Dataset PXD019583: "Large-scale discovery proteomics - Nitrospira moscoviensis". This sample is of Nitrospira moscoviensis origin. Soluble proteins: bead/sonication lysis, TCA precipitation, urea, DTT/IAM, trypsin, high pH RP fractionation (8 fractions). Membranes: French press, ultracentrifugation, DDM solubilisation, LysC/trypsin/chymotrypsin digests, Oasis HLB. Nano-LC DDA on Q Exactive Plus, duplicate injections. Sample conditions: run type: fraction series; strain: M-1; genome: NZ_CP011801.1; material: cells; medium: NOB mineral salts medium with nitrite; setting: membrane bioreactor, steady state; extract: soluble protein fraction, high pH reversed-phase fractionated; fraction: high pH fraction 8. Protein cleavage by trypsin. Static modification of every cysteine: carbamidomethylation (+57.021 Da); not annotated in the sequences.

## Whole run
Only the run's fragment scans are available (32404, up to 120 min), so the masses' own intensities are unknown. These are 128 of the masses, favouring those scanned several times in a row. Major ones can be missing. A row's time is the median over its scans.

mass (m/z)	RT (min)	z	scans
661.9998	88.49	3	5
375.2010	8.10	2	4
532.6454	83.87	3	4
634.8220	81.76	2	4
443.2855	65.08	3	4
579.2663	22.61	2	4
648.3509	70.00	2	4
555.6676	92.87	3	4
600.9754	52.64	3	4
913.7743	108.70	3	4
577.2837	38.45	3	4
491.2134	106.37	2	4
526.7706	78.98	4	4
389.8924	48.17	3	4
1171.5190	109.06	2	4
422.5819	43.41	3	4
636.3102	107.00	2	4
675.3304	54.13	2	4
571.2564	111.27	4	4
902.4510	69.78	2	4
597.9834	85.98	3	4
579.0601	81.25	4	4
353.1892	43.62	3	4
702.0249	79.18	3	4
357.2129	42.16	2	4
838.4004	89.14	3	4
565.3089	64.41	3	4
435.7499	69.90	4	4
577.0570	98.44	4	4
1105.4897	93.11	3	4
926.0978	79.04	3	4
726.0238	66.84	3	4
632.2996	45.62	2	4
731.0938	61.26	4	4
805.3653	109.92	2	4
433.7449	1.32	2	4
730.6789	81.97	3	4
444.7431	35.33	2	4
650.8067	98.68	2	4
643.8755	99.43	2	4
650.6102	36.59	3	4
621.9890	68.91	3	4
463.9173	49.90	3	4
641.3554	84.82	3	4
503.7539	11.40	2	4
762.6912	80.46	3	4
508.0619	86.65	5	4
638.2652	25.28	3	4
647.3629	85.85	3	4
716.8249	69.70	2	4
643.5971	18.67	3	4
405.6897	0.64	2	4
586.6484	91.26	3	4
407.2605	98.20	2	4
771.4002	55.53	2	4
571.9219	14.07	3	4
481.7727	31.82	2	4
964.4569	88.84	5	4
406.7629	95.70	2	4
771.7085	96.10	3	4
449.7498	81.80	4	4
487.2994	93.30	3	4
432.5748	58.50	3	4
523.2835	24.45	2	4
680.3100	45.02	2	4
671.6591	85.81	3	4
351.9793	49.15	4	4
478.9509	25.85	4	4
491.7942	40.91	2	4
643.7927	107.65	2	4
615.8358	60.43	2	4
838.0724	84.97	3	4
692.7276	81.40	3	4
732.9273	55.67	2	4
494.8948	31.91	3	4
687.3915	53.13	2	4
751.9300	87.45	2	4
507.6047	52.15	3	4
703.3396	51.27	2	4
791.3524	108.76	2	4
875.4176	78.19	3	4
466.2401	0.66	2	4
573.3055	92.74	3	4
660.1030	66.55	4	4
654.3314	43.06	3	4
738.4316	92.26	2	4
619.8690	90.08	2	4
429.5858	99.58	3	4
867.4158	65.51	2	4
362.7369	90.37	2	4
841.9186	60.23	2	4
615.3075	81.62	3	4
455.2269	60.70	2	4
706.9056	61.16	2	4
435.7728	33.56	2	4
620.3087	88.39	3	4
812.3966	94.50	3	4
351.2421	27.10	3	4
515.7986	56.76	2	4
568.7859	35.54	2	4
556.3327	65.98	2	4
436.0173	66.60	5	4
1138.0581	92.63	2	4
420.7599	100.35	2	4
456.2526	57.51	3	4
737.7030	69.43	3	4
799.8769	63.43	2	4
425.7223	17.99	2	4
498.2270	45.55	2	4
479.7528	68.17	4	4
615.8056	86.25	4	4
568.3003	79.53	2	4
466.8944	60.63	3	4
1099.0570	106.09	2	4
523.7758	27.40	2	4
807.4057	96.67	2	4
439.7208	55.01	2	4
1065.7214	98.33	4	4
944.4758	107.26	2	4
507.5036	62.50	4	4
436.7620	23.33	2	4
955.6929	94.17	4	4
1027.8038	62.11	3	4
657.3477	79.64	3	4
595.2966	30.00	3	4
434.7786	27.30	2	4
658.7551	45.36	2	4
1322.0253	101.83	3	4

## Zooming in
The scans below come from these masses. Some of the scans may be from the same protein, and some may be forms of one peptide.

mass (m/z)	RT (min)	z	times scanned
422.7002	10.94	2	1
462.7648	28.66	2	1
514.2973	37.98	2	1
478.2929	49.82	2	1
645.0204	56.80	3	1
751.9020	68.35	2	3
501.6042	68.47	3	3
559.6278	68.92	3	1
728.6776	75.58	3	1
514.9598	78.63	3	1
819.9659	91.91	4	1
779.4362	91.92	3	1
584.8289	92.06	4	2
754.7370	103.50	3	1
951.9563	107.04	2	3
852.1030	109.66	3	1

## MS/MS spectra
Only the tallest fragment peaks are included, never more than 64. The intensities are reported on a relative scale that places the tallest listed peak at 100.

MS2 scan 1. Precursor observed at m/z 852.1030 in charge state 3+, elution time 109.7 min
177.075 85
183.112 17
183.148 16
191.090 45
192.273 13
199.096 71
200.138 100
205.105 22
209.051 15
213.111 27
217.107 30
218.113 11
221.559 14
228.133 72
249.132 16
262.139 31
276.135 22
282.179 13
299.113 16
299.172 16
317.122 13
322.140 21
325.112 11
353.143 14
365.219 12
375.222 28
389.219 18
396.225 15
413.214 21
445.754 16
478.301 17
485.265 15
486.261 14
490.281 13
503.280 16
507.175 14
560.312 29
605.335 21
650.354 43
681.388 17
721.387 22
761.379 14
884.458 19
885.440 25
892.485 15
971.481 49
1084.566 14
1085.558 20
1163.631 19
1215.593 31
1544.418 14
Annotated peaks:
y2: 262.139
y3: 375.222
y4: 503.280
y5: 650.354
y6: 721.387
y7: 884.458
y8: 971.481
y9: 1084.566
y10: 1215.593
b2: 228.133
b3: 299.172
b4: 413.214
y4-H2O: 485.265
y4-NH3: 486.261
b6-H2O: 605.335
a2: 200.138
internal FQ: 276.135
internal PIA: 282.179
internal SYA: 322.140
internal FQL: 389.219
internal IANP: 396.225
Call: NIANPIATIASAAMMLSYAFQLDK
Certainty: secure
Alternative assignments: none close
Source protein: 3-isopropylmalate dehydrogenase (leuB, A0A0K2G8M7)

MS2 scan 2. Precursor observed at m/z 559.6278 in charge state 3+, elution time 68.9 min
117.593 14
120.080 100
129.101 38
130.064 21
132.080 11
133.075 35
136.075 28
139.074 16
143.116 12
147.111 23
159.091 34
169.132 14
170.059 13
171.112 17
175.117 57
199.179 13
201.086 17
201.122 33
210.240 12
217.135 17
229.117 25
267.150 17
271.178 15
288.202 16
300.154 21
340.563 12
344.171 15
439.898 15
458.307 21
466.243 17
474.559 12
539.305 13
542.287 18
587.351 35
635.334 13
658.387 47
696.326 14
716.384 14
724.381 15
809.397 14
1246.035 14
Annotated peaks:
y1: 175.117
y2: 288.202
y4: 458.307
y5: 587.351
y6: 658.387
b2: 171.112
b5: 466.243
y2-NH3: 271.178
a2: 143.116
internal AE: 201.086
internal IS: 201.122
internal VAE: 300.154
immonium F: 120.080
immonium Y: 136.075
Call: GISHAFYGSVAEAVLR
Certainty: probable
Alternative assignments: none close
Source protein: Putative Universal stress protein (NITMOv2_3828, A0A0K2GHW2)

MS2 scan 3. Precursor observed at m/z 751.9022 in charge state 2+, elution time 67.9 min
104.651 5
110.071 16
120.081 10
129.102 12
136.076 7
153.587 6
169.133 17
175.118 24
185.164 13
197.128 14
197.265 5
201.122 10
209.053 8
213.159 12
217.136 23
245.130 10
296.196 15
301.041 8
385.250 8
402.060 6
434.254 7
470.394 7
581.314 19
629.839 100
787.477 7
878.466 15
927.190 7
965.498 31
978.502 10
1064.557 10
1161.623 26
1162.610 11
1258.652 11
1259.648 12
Annotated peaks:
y1: 175.118
y3: 385.250
y8: 878.466
y9: 965.498
y10: 1064.557
y11: 1161.623
y11²⁺: 581.314
y12: 1258.652
y12²⁺: 629.839
b2: 245.130
a2: 217.136
internal PV-CO: 169.133
internal PV: 197.128
immonium F: 120.081
y12+i: 1259.648
Call: MIPPVSSFTSAPLR
Certainty: secure
Alternative assignments: none close
Source protein: Coenzyme Q-binding protein COQ10 START domain-containing protein (NITMOv2_4138, A0A0K2GHU2)

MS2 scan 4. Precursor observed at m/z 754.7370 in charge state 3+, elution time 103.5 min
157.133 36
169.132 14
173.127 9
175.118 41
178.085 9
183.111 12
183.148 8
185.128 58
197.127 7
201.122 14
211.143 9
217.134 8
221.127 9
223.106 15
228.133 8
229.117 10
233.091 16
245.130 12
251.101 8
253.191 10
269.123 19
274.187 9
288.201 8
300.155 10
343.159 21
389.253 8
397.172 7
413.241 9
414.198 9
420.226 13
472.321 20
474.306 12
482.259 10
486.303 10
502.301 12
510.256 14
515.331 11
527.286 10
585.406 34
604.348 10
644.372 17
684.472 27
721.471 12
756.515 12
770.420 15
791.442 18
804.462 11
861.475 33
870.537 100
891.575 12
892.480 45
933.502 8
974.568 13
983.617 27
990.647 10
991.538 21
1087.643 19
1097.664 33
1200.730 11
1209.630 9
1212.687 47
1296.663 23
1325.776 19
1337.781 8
Annotated peaks: no assignments
Call: no peptide assigned
Some peaks fit a peptide that may have been co-isolated: IALDNLDAVIALIR (2+, m/z 755.45): y1 175.118, b2 185.128, y2 288.201, b4 413.241, y4 472.321, b5 527.286, y5 585.406, y6 684.472, y8 870.537, y10 1097.664, y11 1212.687, y12 1325.776

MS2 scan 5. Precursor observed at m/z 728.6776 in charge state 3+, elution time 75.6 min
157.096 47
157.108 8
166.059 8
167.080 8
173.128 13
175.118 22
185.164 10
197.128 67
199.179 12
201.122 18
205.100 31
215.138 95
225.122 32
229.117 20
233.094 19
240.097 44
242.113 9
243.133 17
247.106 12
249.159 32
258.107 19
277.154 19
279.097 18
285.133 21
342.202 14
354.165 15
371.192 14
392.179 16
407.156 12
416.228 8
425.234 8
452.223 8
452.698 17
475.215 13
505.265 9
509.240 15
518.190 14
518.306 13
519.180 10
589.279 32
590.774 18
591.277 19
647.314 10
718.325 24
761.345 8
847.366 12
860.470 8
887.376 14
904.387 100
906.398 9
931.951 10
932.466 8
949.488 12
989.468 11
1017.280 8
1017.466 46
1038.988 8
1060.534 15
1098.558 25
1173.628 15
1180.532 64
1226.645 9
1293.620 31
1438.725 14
Annotated peaks:
y1: 175.118
y3: 452.223
y4: 589.279
y5: 718.325
y6: 847.366
y7: 904.387
y7²⁺: 452.698
y8: 1017.466
y8²⁺: 509.240
y9: 1180.532
y9²⁺: 590.774
y10: 1293.620
y10²⁺: 647.314
b2: 243.133
y1-H2O: 157.108
b2-H2O: 225.122
b3-H2O: 354.165
a2: 215.138
internal DI-CO: 201.122
internal DI: 229.117
internal EQ-H2O: 240.097
internal IY-CO: 249.159
internal EQ: 258.107
internal IY: 277.154
internal YD: 279.097
internal DII: 342.202
internal LEQ: 371.192
internal YDI: 392.179
internal QYD: 407.156
internal YDII: 505.265
Call: ELEQYDIIYIGEEHYNR
Certainty: secure
Alternative assignments: none close
Source protein: Haem-binding uptake Tiki superfamily ChaN domain-containing protein (NITMOv2_0262, A0A0K2G6V1)
Probably mixed in: TMASTVTFVTGHEDPDKPETALEWPR (4+, m/z 729.60): b2 233.094, b6 591.277, y9 1098.558, y10 1226.645, y12 1438.725

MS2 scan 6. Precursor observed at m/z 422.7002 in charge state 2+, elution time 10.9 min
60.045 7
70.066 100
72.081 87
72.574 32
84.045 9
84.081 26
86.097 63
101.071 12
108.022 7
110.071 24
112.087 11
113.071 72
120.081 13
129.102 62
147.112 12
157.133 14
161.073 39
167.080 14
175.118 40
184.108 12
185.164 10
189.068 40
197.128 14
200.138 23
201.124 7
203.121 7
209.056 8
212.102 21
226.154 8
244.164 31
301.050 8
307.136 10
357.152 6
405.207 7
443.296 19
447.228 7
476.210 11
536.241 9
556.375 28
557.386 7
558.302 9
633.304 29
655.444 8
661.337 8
Annotated peaks: no assignments
Call: none found

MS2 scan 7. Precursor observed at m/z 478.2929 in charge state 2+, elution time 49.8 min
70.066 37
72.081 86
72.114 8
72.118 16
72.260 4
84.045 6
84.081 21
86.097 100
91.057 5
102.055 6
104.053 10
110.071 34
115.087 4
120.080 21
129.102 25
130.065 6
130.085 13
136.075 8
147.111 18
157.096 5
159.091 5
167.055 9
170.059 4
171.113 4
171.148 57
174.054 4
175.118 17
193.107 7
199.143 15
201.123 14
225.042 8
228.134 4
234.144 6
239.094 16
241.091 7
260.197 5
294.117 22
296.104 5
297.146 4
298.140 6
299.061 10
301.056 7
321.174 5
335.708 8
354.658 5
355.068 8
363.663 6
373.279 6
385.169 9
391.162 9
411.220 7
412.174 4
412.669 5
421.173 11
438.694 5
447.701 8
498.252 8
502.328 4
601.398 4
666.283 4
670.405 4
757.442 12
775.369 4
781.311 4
Annotated peaks:
y1: 147.111
y2: 260.197
y3: 373.279
y4: 502.328
y6: 670.405
y6²⁺: 335.708
y7: 757.442
b2: 199.143
y1-H2O: 129.102
y1-NH3: 130.085
a2: 171.148
internal PAE: 298.140
internal SPAE: 385.169
internal PAEL: 411.220
immonium P: 70.066
immonium V: 72.081
immonium E-H2O: 84.045
immonium K-NH3: 84.081
immonium L/I: 86.097
immonium E: 102.055
Call: VVSPAELLK
Certainty: secure
Alternative assignments: none close
Source protein: Haem-binding uptake Tiki superfamily ChaN domain-containing protein (NITMOv2_0262, A0A0K2G6V1)

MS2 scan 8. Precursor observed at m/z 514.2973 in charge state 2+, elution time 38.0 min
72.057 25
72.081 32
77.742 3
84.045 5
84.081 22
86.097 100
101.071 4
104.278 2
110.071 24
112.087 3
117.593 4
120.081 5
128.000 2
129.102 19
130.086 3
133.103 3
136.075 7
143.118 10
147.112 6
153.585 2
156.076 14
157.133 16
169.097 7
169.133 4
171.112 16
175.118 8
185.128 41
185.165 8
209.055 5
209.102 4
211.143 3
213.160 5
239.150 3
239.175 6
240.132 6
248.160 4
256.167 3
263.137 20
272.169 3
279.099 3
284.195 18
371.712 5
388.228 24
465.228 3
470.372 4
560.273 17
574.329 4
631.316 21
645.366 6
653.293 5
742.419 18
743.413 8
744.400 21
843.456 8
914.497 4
Annotated peaks:
y1: 175.118
y4: 388.228
y6: 560.273
y7: 631.316
y8: 744.400
y9: 843.456
y10: 914.497
b2: 185.128
b3: 284.195
a2: 157.133
internal AV-CO: 143.118
internal AV: 171.112
internal VL-CO: 185.165
internal VL: 213.160
immonium V: 72.081
immonium L/I: 86.097
immonium R-NH3: 112.087
Call: IAVLAGDGVGR
Certainty: secure
Alternative assignments: none close
Source protein: 3-isopropylmalate dehydrogenase (leuB, A0A0K2G8M7)

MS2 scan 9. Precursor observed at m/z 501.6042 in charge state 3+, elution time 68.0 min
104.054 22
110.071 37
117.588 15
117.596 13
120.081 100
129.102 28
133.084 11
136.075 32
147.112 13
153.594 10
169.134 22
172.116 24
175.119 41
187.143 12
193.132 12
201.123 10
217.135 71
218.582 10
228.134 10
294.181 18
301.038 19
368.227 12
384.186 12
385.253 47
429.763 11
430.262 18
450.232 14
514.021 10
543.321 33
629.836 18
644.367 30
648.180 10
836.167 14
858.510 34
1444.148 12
Same neutral mass as scan 3, at another charge and at about the same time. Recurring here: scan 3's y1, y3 and y12²⁺.
Annotated peaks:
y1: 175.119
y3: 385.253
y3²⁺: 193.132
y5: 543.321
y6: 644.367
y12²⁺: 629.836
y3-NH3: 368.227
a2: 217.135
internal PPV: 294.181
immonium M: 104.054
immonium F: 120.081
Call: MIPPVSSFTSAPLR
Certainty: probable
Alternative assignments: none close
Source protein: Coenzyme Q-binding protein COQ10 START domain-containing protein (NITMOv2_4138, A0A0K2GHU2)

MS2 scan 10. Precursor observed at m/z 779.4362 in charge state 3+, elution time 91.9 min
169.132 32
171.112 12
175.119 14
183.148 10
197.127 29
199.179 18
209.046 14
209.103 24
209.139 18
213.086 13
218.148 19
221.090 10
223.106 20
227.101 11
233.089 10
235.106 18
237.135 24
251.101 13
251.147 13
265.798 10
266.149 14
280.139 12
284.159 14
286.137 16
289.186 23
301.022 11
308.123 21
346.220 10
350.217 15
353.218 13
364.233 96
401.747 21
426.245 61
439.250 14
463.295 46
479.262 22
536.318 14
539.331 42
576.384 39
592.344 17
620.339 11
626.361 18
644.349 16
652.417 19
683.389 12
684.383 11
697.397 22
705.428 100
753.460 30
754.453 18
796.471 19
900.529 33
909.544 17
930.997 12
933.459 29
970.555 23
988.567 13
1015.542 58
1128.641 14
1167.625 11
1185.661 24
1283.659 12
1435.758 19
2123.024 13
Annotated peaks:
y2: 218.148
y3: 289.186
y4: 426.245
y5: 539.331
y6: 652.417
y7: 753.460
y8: 900.529
y9: 1015.542
y10: 1128.641
y11: 1185.661
y13: 1435.758
b3: 364.233
b4: 463.295
b5: 576.384
b6: 705.428
b6²⁺: 353.218
b7²⁺: 401.747
b9: 988.567
b3-H2O: 346.220
a2: 199.179
internal PV-CO: 169.132
internal GL: 171.112
internal PV: 197.127
internal HA: 209.103
internal HV-CO: 209.139
internal YG: 221.090
internal SY-CO: 223.106
internal EP: 227.101
internal HV: 237.135
internal SY: 251.101
internal LH: 251.147
internal PVS-H2O: 266.149
internal HAA: 280.139
internal PVS: 284.159
internal GLD: 286.137
internal SYG: 308.123
internal LHV: 350.217
internal HVLE: 479.262
Call: LLHVLEPVSYGLDFTLLHAAK
Certainty: secure
Alternative assignments: none close
Source protein: Putative Universal stress protein (NITMOv2_3828, A0A0K2GHW2)

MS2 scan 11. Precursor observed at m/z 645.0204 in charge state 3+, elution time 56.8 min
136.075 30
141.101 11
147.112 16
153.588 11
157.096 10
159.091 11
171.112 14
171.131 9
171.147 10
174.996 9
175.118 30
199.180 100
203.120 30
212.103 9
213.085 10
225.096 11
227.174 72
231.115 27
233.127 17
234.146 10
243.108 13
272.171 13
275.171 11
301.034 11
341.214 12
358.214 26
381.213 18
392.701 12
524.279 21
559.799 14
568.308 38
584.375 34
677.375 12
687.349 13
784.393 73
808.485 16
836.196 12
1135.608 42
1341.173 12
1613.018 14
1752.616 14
Annotated peaks:
y1: 147.112
y3: 275.171
y6: 584.375
y11: 1135.608
y11²⁺: 568.308
b2: 227.174
b3: 358.214
y11-NH3²⁺: 559.799
a2: 199.180
internal VG: 157.096
internal LG: 171.112
internal MV-CO: 203.120
internal NP: 212.103
internal SH: 225.096
internal MV: 231.115
internal GAN: 243.108
Call: LIMVVGANPTESHPVLGAK
Certainty: probable
Alternative assignments: none close
Source protein: Formate dehydrogenase, alpha subunit (fdsA, A0A0K2GHV6)

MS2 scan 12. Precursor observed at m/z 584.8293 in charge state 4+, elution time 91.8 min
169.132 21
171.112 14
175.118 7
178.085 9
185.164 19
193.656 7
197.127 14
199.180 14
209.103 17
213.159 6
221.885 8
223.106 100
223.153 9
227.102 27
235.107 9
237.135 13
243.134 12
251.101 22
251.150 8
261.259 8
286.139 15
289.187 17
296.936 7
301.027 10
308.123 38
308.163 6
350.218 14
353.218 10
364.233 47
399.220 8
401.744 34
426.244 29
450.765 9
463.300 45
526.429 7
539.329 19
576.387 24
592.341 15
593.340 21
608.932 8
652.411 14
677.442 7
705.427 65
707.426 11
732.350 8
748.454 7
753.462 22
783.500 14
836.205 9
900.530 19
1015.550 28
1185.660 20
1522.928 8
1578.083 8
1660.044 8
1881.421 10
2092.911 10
The same neutral mass as scan 10, in a different charge state and at about the same time. The peaks in common include that scan's y3, y4, y5, y6, y7, y8, y9 and y11.
Annotated peaks:
y3: 289.187
y4: 426.244
y5: 539.329
y6: 652.411
y7: 753.462
y8: 900.530
y8²⁺: 450.765
y9: 1015.550
y11: 1185.660
y11²⁺: 593.340
b3: 364.233
b4: 463.300
b5: 576.387
b6: 705.427
b6²⁺: 353.218
b7²⁺: 401.744
b4-H2O²⁺: 223.153
a2: 199.180
internal PV-CO: 169.132
internal GL: 171.112
internal VL-CO: 185.164
internal PV: 197.127
internal HA: 209.103
internal VL: 213.159
internal SY-CO: 223.106
internal EP: 227.102
internal HV: 237.135
internal LE: 243.134
internal SY: 251.101
internal LH: 251.150
internal GLD: 286.139
internal SYG: 308.123
internal LHV: 350.218
Call: LLHVLEPVSYGLDFTLLHAAK
Certainty: secure
Alternative assignments: none close
Source protein: Putative Universal stress protein (NITMOv2_3828, A0A0K2GHW2)

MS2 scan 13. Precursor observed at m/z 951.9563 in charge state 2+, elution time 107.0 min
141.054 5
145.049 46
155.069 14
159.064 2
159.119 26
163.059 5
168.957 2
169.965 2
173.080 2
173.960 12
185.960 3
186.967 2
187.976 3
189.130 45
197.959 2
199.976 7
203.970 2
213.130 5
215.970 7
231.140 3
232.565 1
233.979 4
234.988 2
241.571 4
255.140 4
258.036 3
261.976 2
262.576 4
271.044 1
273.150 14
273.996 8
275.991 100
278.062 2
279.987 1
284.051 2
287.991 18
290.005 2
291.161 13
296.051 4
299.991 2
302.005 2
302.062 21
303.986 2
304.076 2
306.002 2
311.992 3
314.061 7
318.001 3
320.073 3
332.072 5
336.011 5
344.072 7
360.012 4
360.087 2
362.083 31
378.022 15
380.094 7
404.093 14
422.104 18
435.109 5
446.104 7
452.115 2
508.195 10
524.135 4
Annotated peaks: no assignments
Call: RADYDQALMDIGEHLR
Certainty: uncertain
Alternative assignments: none close
Source protein: Coenzyme Q-binding protein COQ10 START domain-containing protein (NITMOv2_4138, A0A0K2GHU2), if the peptide is right

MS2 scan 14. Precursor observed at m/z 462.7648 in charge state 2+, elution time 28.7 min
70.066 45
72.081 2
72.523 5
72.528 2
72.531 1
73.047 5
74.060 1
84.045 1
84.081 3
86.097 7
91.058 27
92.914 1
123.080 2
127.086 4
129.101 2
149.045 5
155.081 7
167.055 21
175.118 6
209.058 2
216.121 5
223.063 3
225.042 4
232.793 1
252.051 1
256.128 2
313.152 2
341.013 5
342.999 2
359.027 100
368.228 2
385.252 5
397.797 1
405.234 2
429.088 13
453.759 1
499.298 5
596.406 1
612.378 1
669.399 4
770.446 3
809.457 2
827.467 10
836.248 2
Annotated peaks:
y1: 175.118
y3: 385.252
y4: 499.298
y5: 612.378
y6: 669.399
y7: 770.446
y8: 827.467
b2: 155.081
b3: 256.128
b4: 313.152
y3-NH3: 368.228
y8-H2O: 809.457
y8-H2O²⁺: 405.234
a2: 127.086
prec-H2O²⁺: 453.759
immonium P: 70.066
immonium T: 74.060
immonium L/I: 86.097
Call: PGTGINPLR
Certainty: secure
Alternative assignments: none close
Source protein: Formate dehydrogenase, alpha subunit (fdsA, A0A0K2GHV6)

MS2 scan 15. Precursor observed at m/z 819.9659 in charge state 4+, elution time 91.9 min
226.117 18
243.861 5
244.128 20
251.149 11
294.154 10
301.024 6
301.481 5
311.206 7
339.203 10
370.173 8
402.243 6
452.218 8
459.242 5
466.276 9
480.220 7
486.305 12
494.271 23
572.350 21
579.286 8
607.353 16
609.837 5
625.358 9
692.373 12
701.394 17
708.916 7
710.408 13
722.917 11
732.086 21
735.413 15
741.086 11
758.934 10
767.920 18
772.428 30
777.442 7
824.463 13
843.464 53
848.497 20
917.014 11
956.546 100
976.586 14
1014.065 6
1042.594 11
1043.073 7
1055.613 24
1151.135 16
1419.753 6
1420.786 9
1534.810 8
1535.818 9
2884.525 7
Annotated peaks:
y3: 402.243
y5: 572.350
y6: 701.394
y7: 772.428
y8: 843.464
y9: 956.546
y10: 1055.613
y12²⁺: 625.358
y14²⁺: 710.408
y15: 1534.810
y15²⁺: 767.920
y16²⁺: 824.463
y29⁴⁺: 758.934
b3: 244.128
b5: 494.271
b6: 607.353
b7: 735.413
b8: 848.497
b9: 976.586
b14²⁺: 722.917
b21²⁺: 1042.594
b22³⁺: 741.086
y20-H2O²⁺: 1014.065
b3-H2O: 226.117
b4-H2O: 339.203
a5: 466.276
internal IH: 251.149
internal GHV: 294.154
internal PGTN: 370.173
y15+i: 1535.818
Call: AATIHLQLKPGTNVALLN[Deamidated]GLGHVIAAEGLLNR with an M+1 precursor
Certainty: probable
Alternative assignments: none close
Source protein: Formate dehydrogenase, alpha subunit (fdsA, A0A0K2GHV6)

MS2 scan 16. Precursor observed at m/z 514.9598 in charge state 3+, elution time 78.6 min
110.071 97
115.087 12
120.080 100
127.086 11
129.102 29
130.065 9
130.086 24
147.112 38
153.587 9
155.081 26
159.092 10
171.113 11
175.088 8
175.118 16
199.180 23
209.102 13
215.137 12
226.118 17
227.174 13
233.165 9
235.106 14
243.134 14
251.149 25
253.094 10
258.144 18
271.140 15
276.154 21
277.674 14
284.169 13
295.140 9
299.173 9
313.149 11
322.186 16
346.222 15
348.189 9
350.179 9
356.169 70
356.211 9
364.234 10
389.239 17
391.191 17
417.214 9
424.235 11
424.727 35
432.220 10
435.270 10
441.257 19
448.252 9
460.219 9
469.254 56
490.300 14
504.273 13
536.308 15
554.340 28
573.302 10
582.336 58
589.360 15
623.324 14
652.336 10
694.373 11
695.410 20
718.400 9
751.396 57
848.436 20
Annotated peaks:
y1: 147.112
y2: 276.154
y3: 389.239
y4: 536.308
y6: 694.373
y7: 751.396
y8²⁺: 424.727
b3: 356.169
b4: 469.254
b5: 582.336
y1-H2O: 129.102
y1-NH3: 130.086
y2-H2O: 258.144
y2-NH3²⁺: 130.065
a4: 441.257
a5: 554.340
internal PG-CO: 127.086
internal PG: 155.081
internal LL-CO: 199.180
internal AH: 209.102
internal LE-CO: 215.137
internal PGA: 226.118
internal LL: 227.174
internal SF: 235.106
internal LE: 243.134
internal HL: 251.149
internal PGAS: 313.149
internal AHL: 322.186
internal SFL: 348.189
internal HLL: 364.234
internal AHLL: 435.270
internal PGASF: 460.219
internal PGASFL: 573.302
immonium H: 110.071
immonium F: 120.080
Call: FAHLLLPGASFLEK
Certainty: secure
Alternative assignments: none close
Source protein: Formate dehydrogenase, alpha subunit (fdsA, A0A0K2GHV6)

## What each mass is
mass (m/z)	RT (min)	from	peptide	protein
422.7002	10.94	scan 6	unlabelled	-
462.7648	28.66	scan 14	PGTGINPLR	fdsA
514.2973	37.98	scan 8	IAVLAGDGVGR	leuB
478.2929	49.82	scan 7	VVSPAELLK	Haem-binding uptake Tiki superfamily ChaN domain-containing protein (A0A0K2G6V1)
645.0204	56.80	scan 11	LIMVVGANPTESHPVLGAK	fdsA
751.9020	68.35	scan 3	MIPPVSSFTSAPLR	Coenzyme Q-binding protein COQ10 START domain-containing protein (A0A0K2GHU2)
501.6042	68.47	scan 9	MIPPVSSFTSAPLR	Coenzyme Q-binding protein COQ10 START domain-containing protein (A0A0K2GHU2)
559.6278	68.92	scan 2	GISHAFYGSVAEAVLR	Putative Universal stress protein (A0A0K2GHW2)
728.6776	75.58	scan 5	ELEQYDIIYIGEEHYNR	Haem-binding uptake Tiki superfamily ChaN domain-containing protein (A0A0K2G6V1)
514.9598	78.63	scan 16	FAHLLLPGASFLEK	fdsA
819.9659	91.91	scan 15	AATIHLQLKPGTNVALLN[Deamidated]GLGHVIAAEGLLNR with an M+1 precursor	fdsA
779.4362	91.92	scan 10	LLHVLEPVSYGLDFTLLHAAK	Putative Universal stress protein (A0A0K2GHW2)
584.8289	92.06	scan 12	LLHVLEPVSYGLDFTLLHAAK	Putative Universal stress protein (A0A0K2GHW2)
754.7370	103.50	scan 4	unlabelled	-
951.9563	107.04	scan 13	RADYDQALMDIGEHLR (uncertain)	Coenzyme Q-binding protein COQ10 START domain-containing protein (A0A0K2GHU2), if the peptide is right
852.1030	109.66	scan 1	NIANPIATIASAAMMLSYAFQLDK	leuB

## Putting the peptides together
- Scans 1 and 8: 2 peptides of 3-isopropylmalate dehydrogenase (leuB, A0A0K2G8M7). These scans cover residues 5-15 and 290-313 of its 357 residues.
- Scans 2, 10 and 12: 2 peptides of Putative Universal stress protein (NITMOv2_3828, A0A0K2GHW2). These scans cover residues 190-210 and 270-285 of its 321 residues.
- Scans 5 and 7: 2 peptides of Haem-binding uptake Tiki superfamily ChaN domain-containing protein (NITMOv2_0262, A0A0K2G6V1). These scans cover residues 53-78 of its 329 residues.
- Scans 11, 14, 15 and 16: 4 peptides of Formate dehydrogenase, alpha subunit (fdsA, A0A0K2GHV6). These scans cover residues 380-398, 422-453, 536-544 and 648-661 of its 916 residues.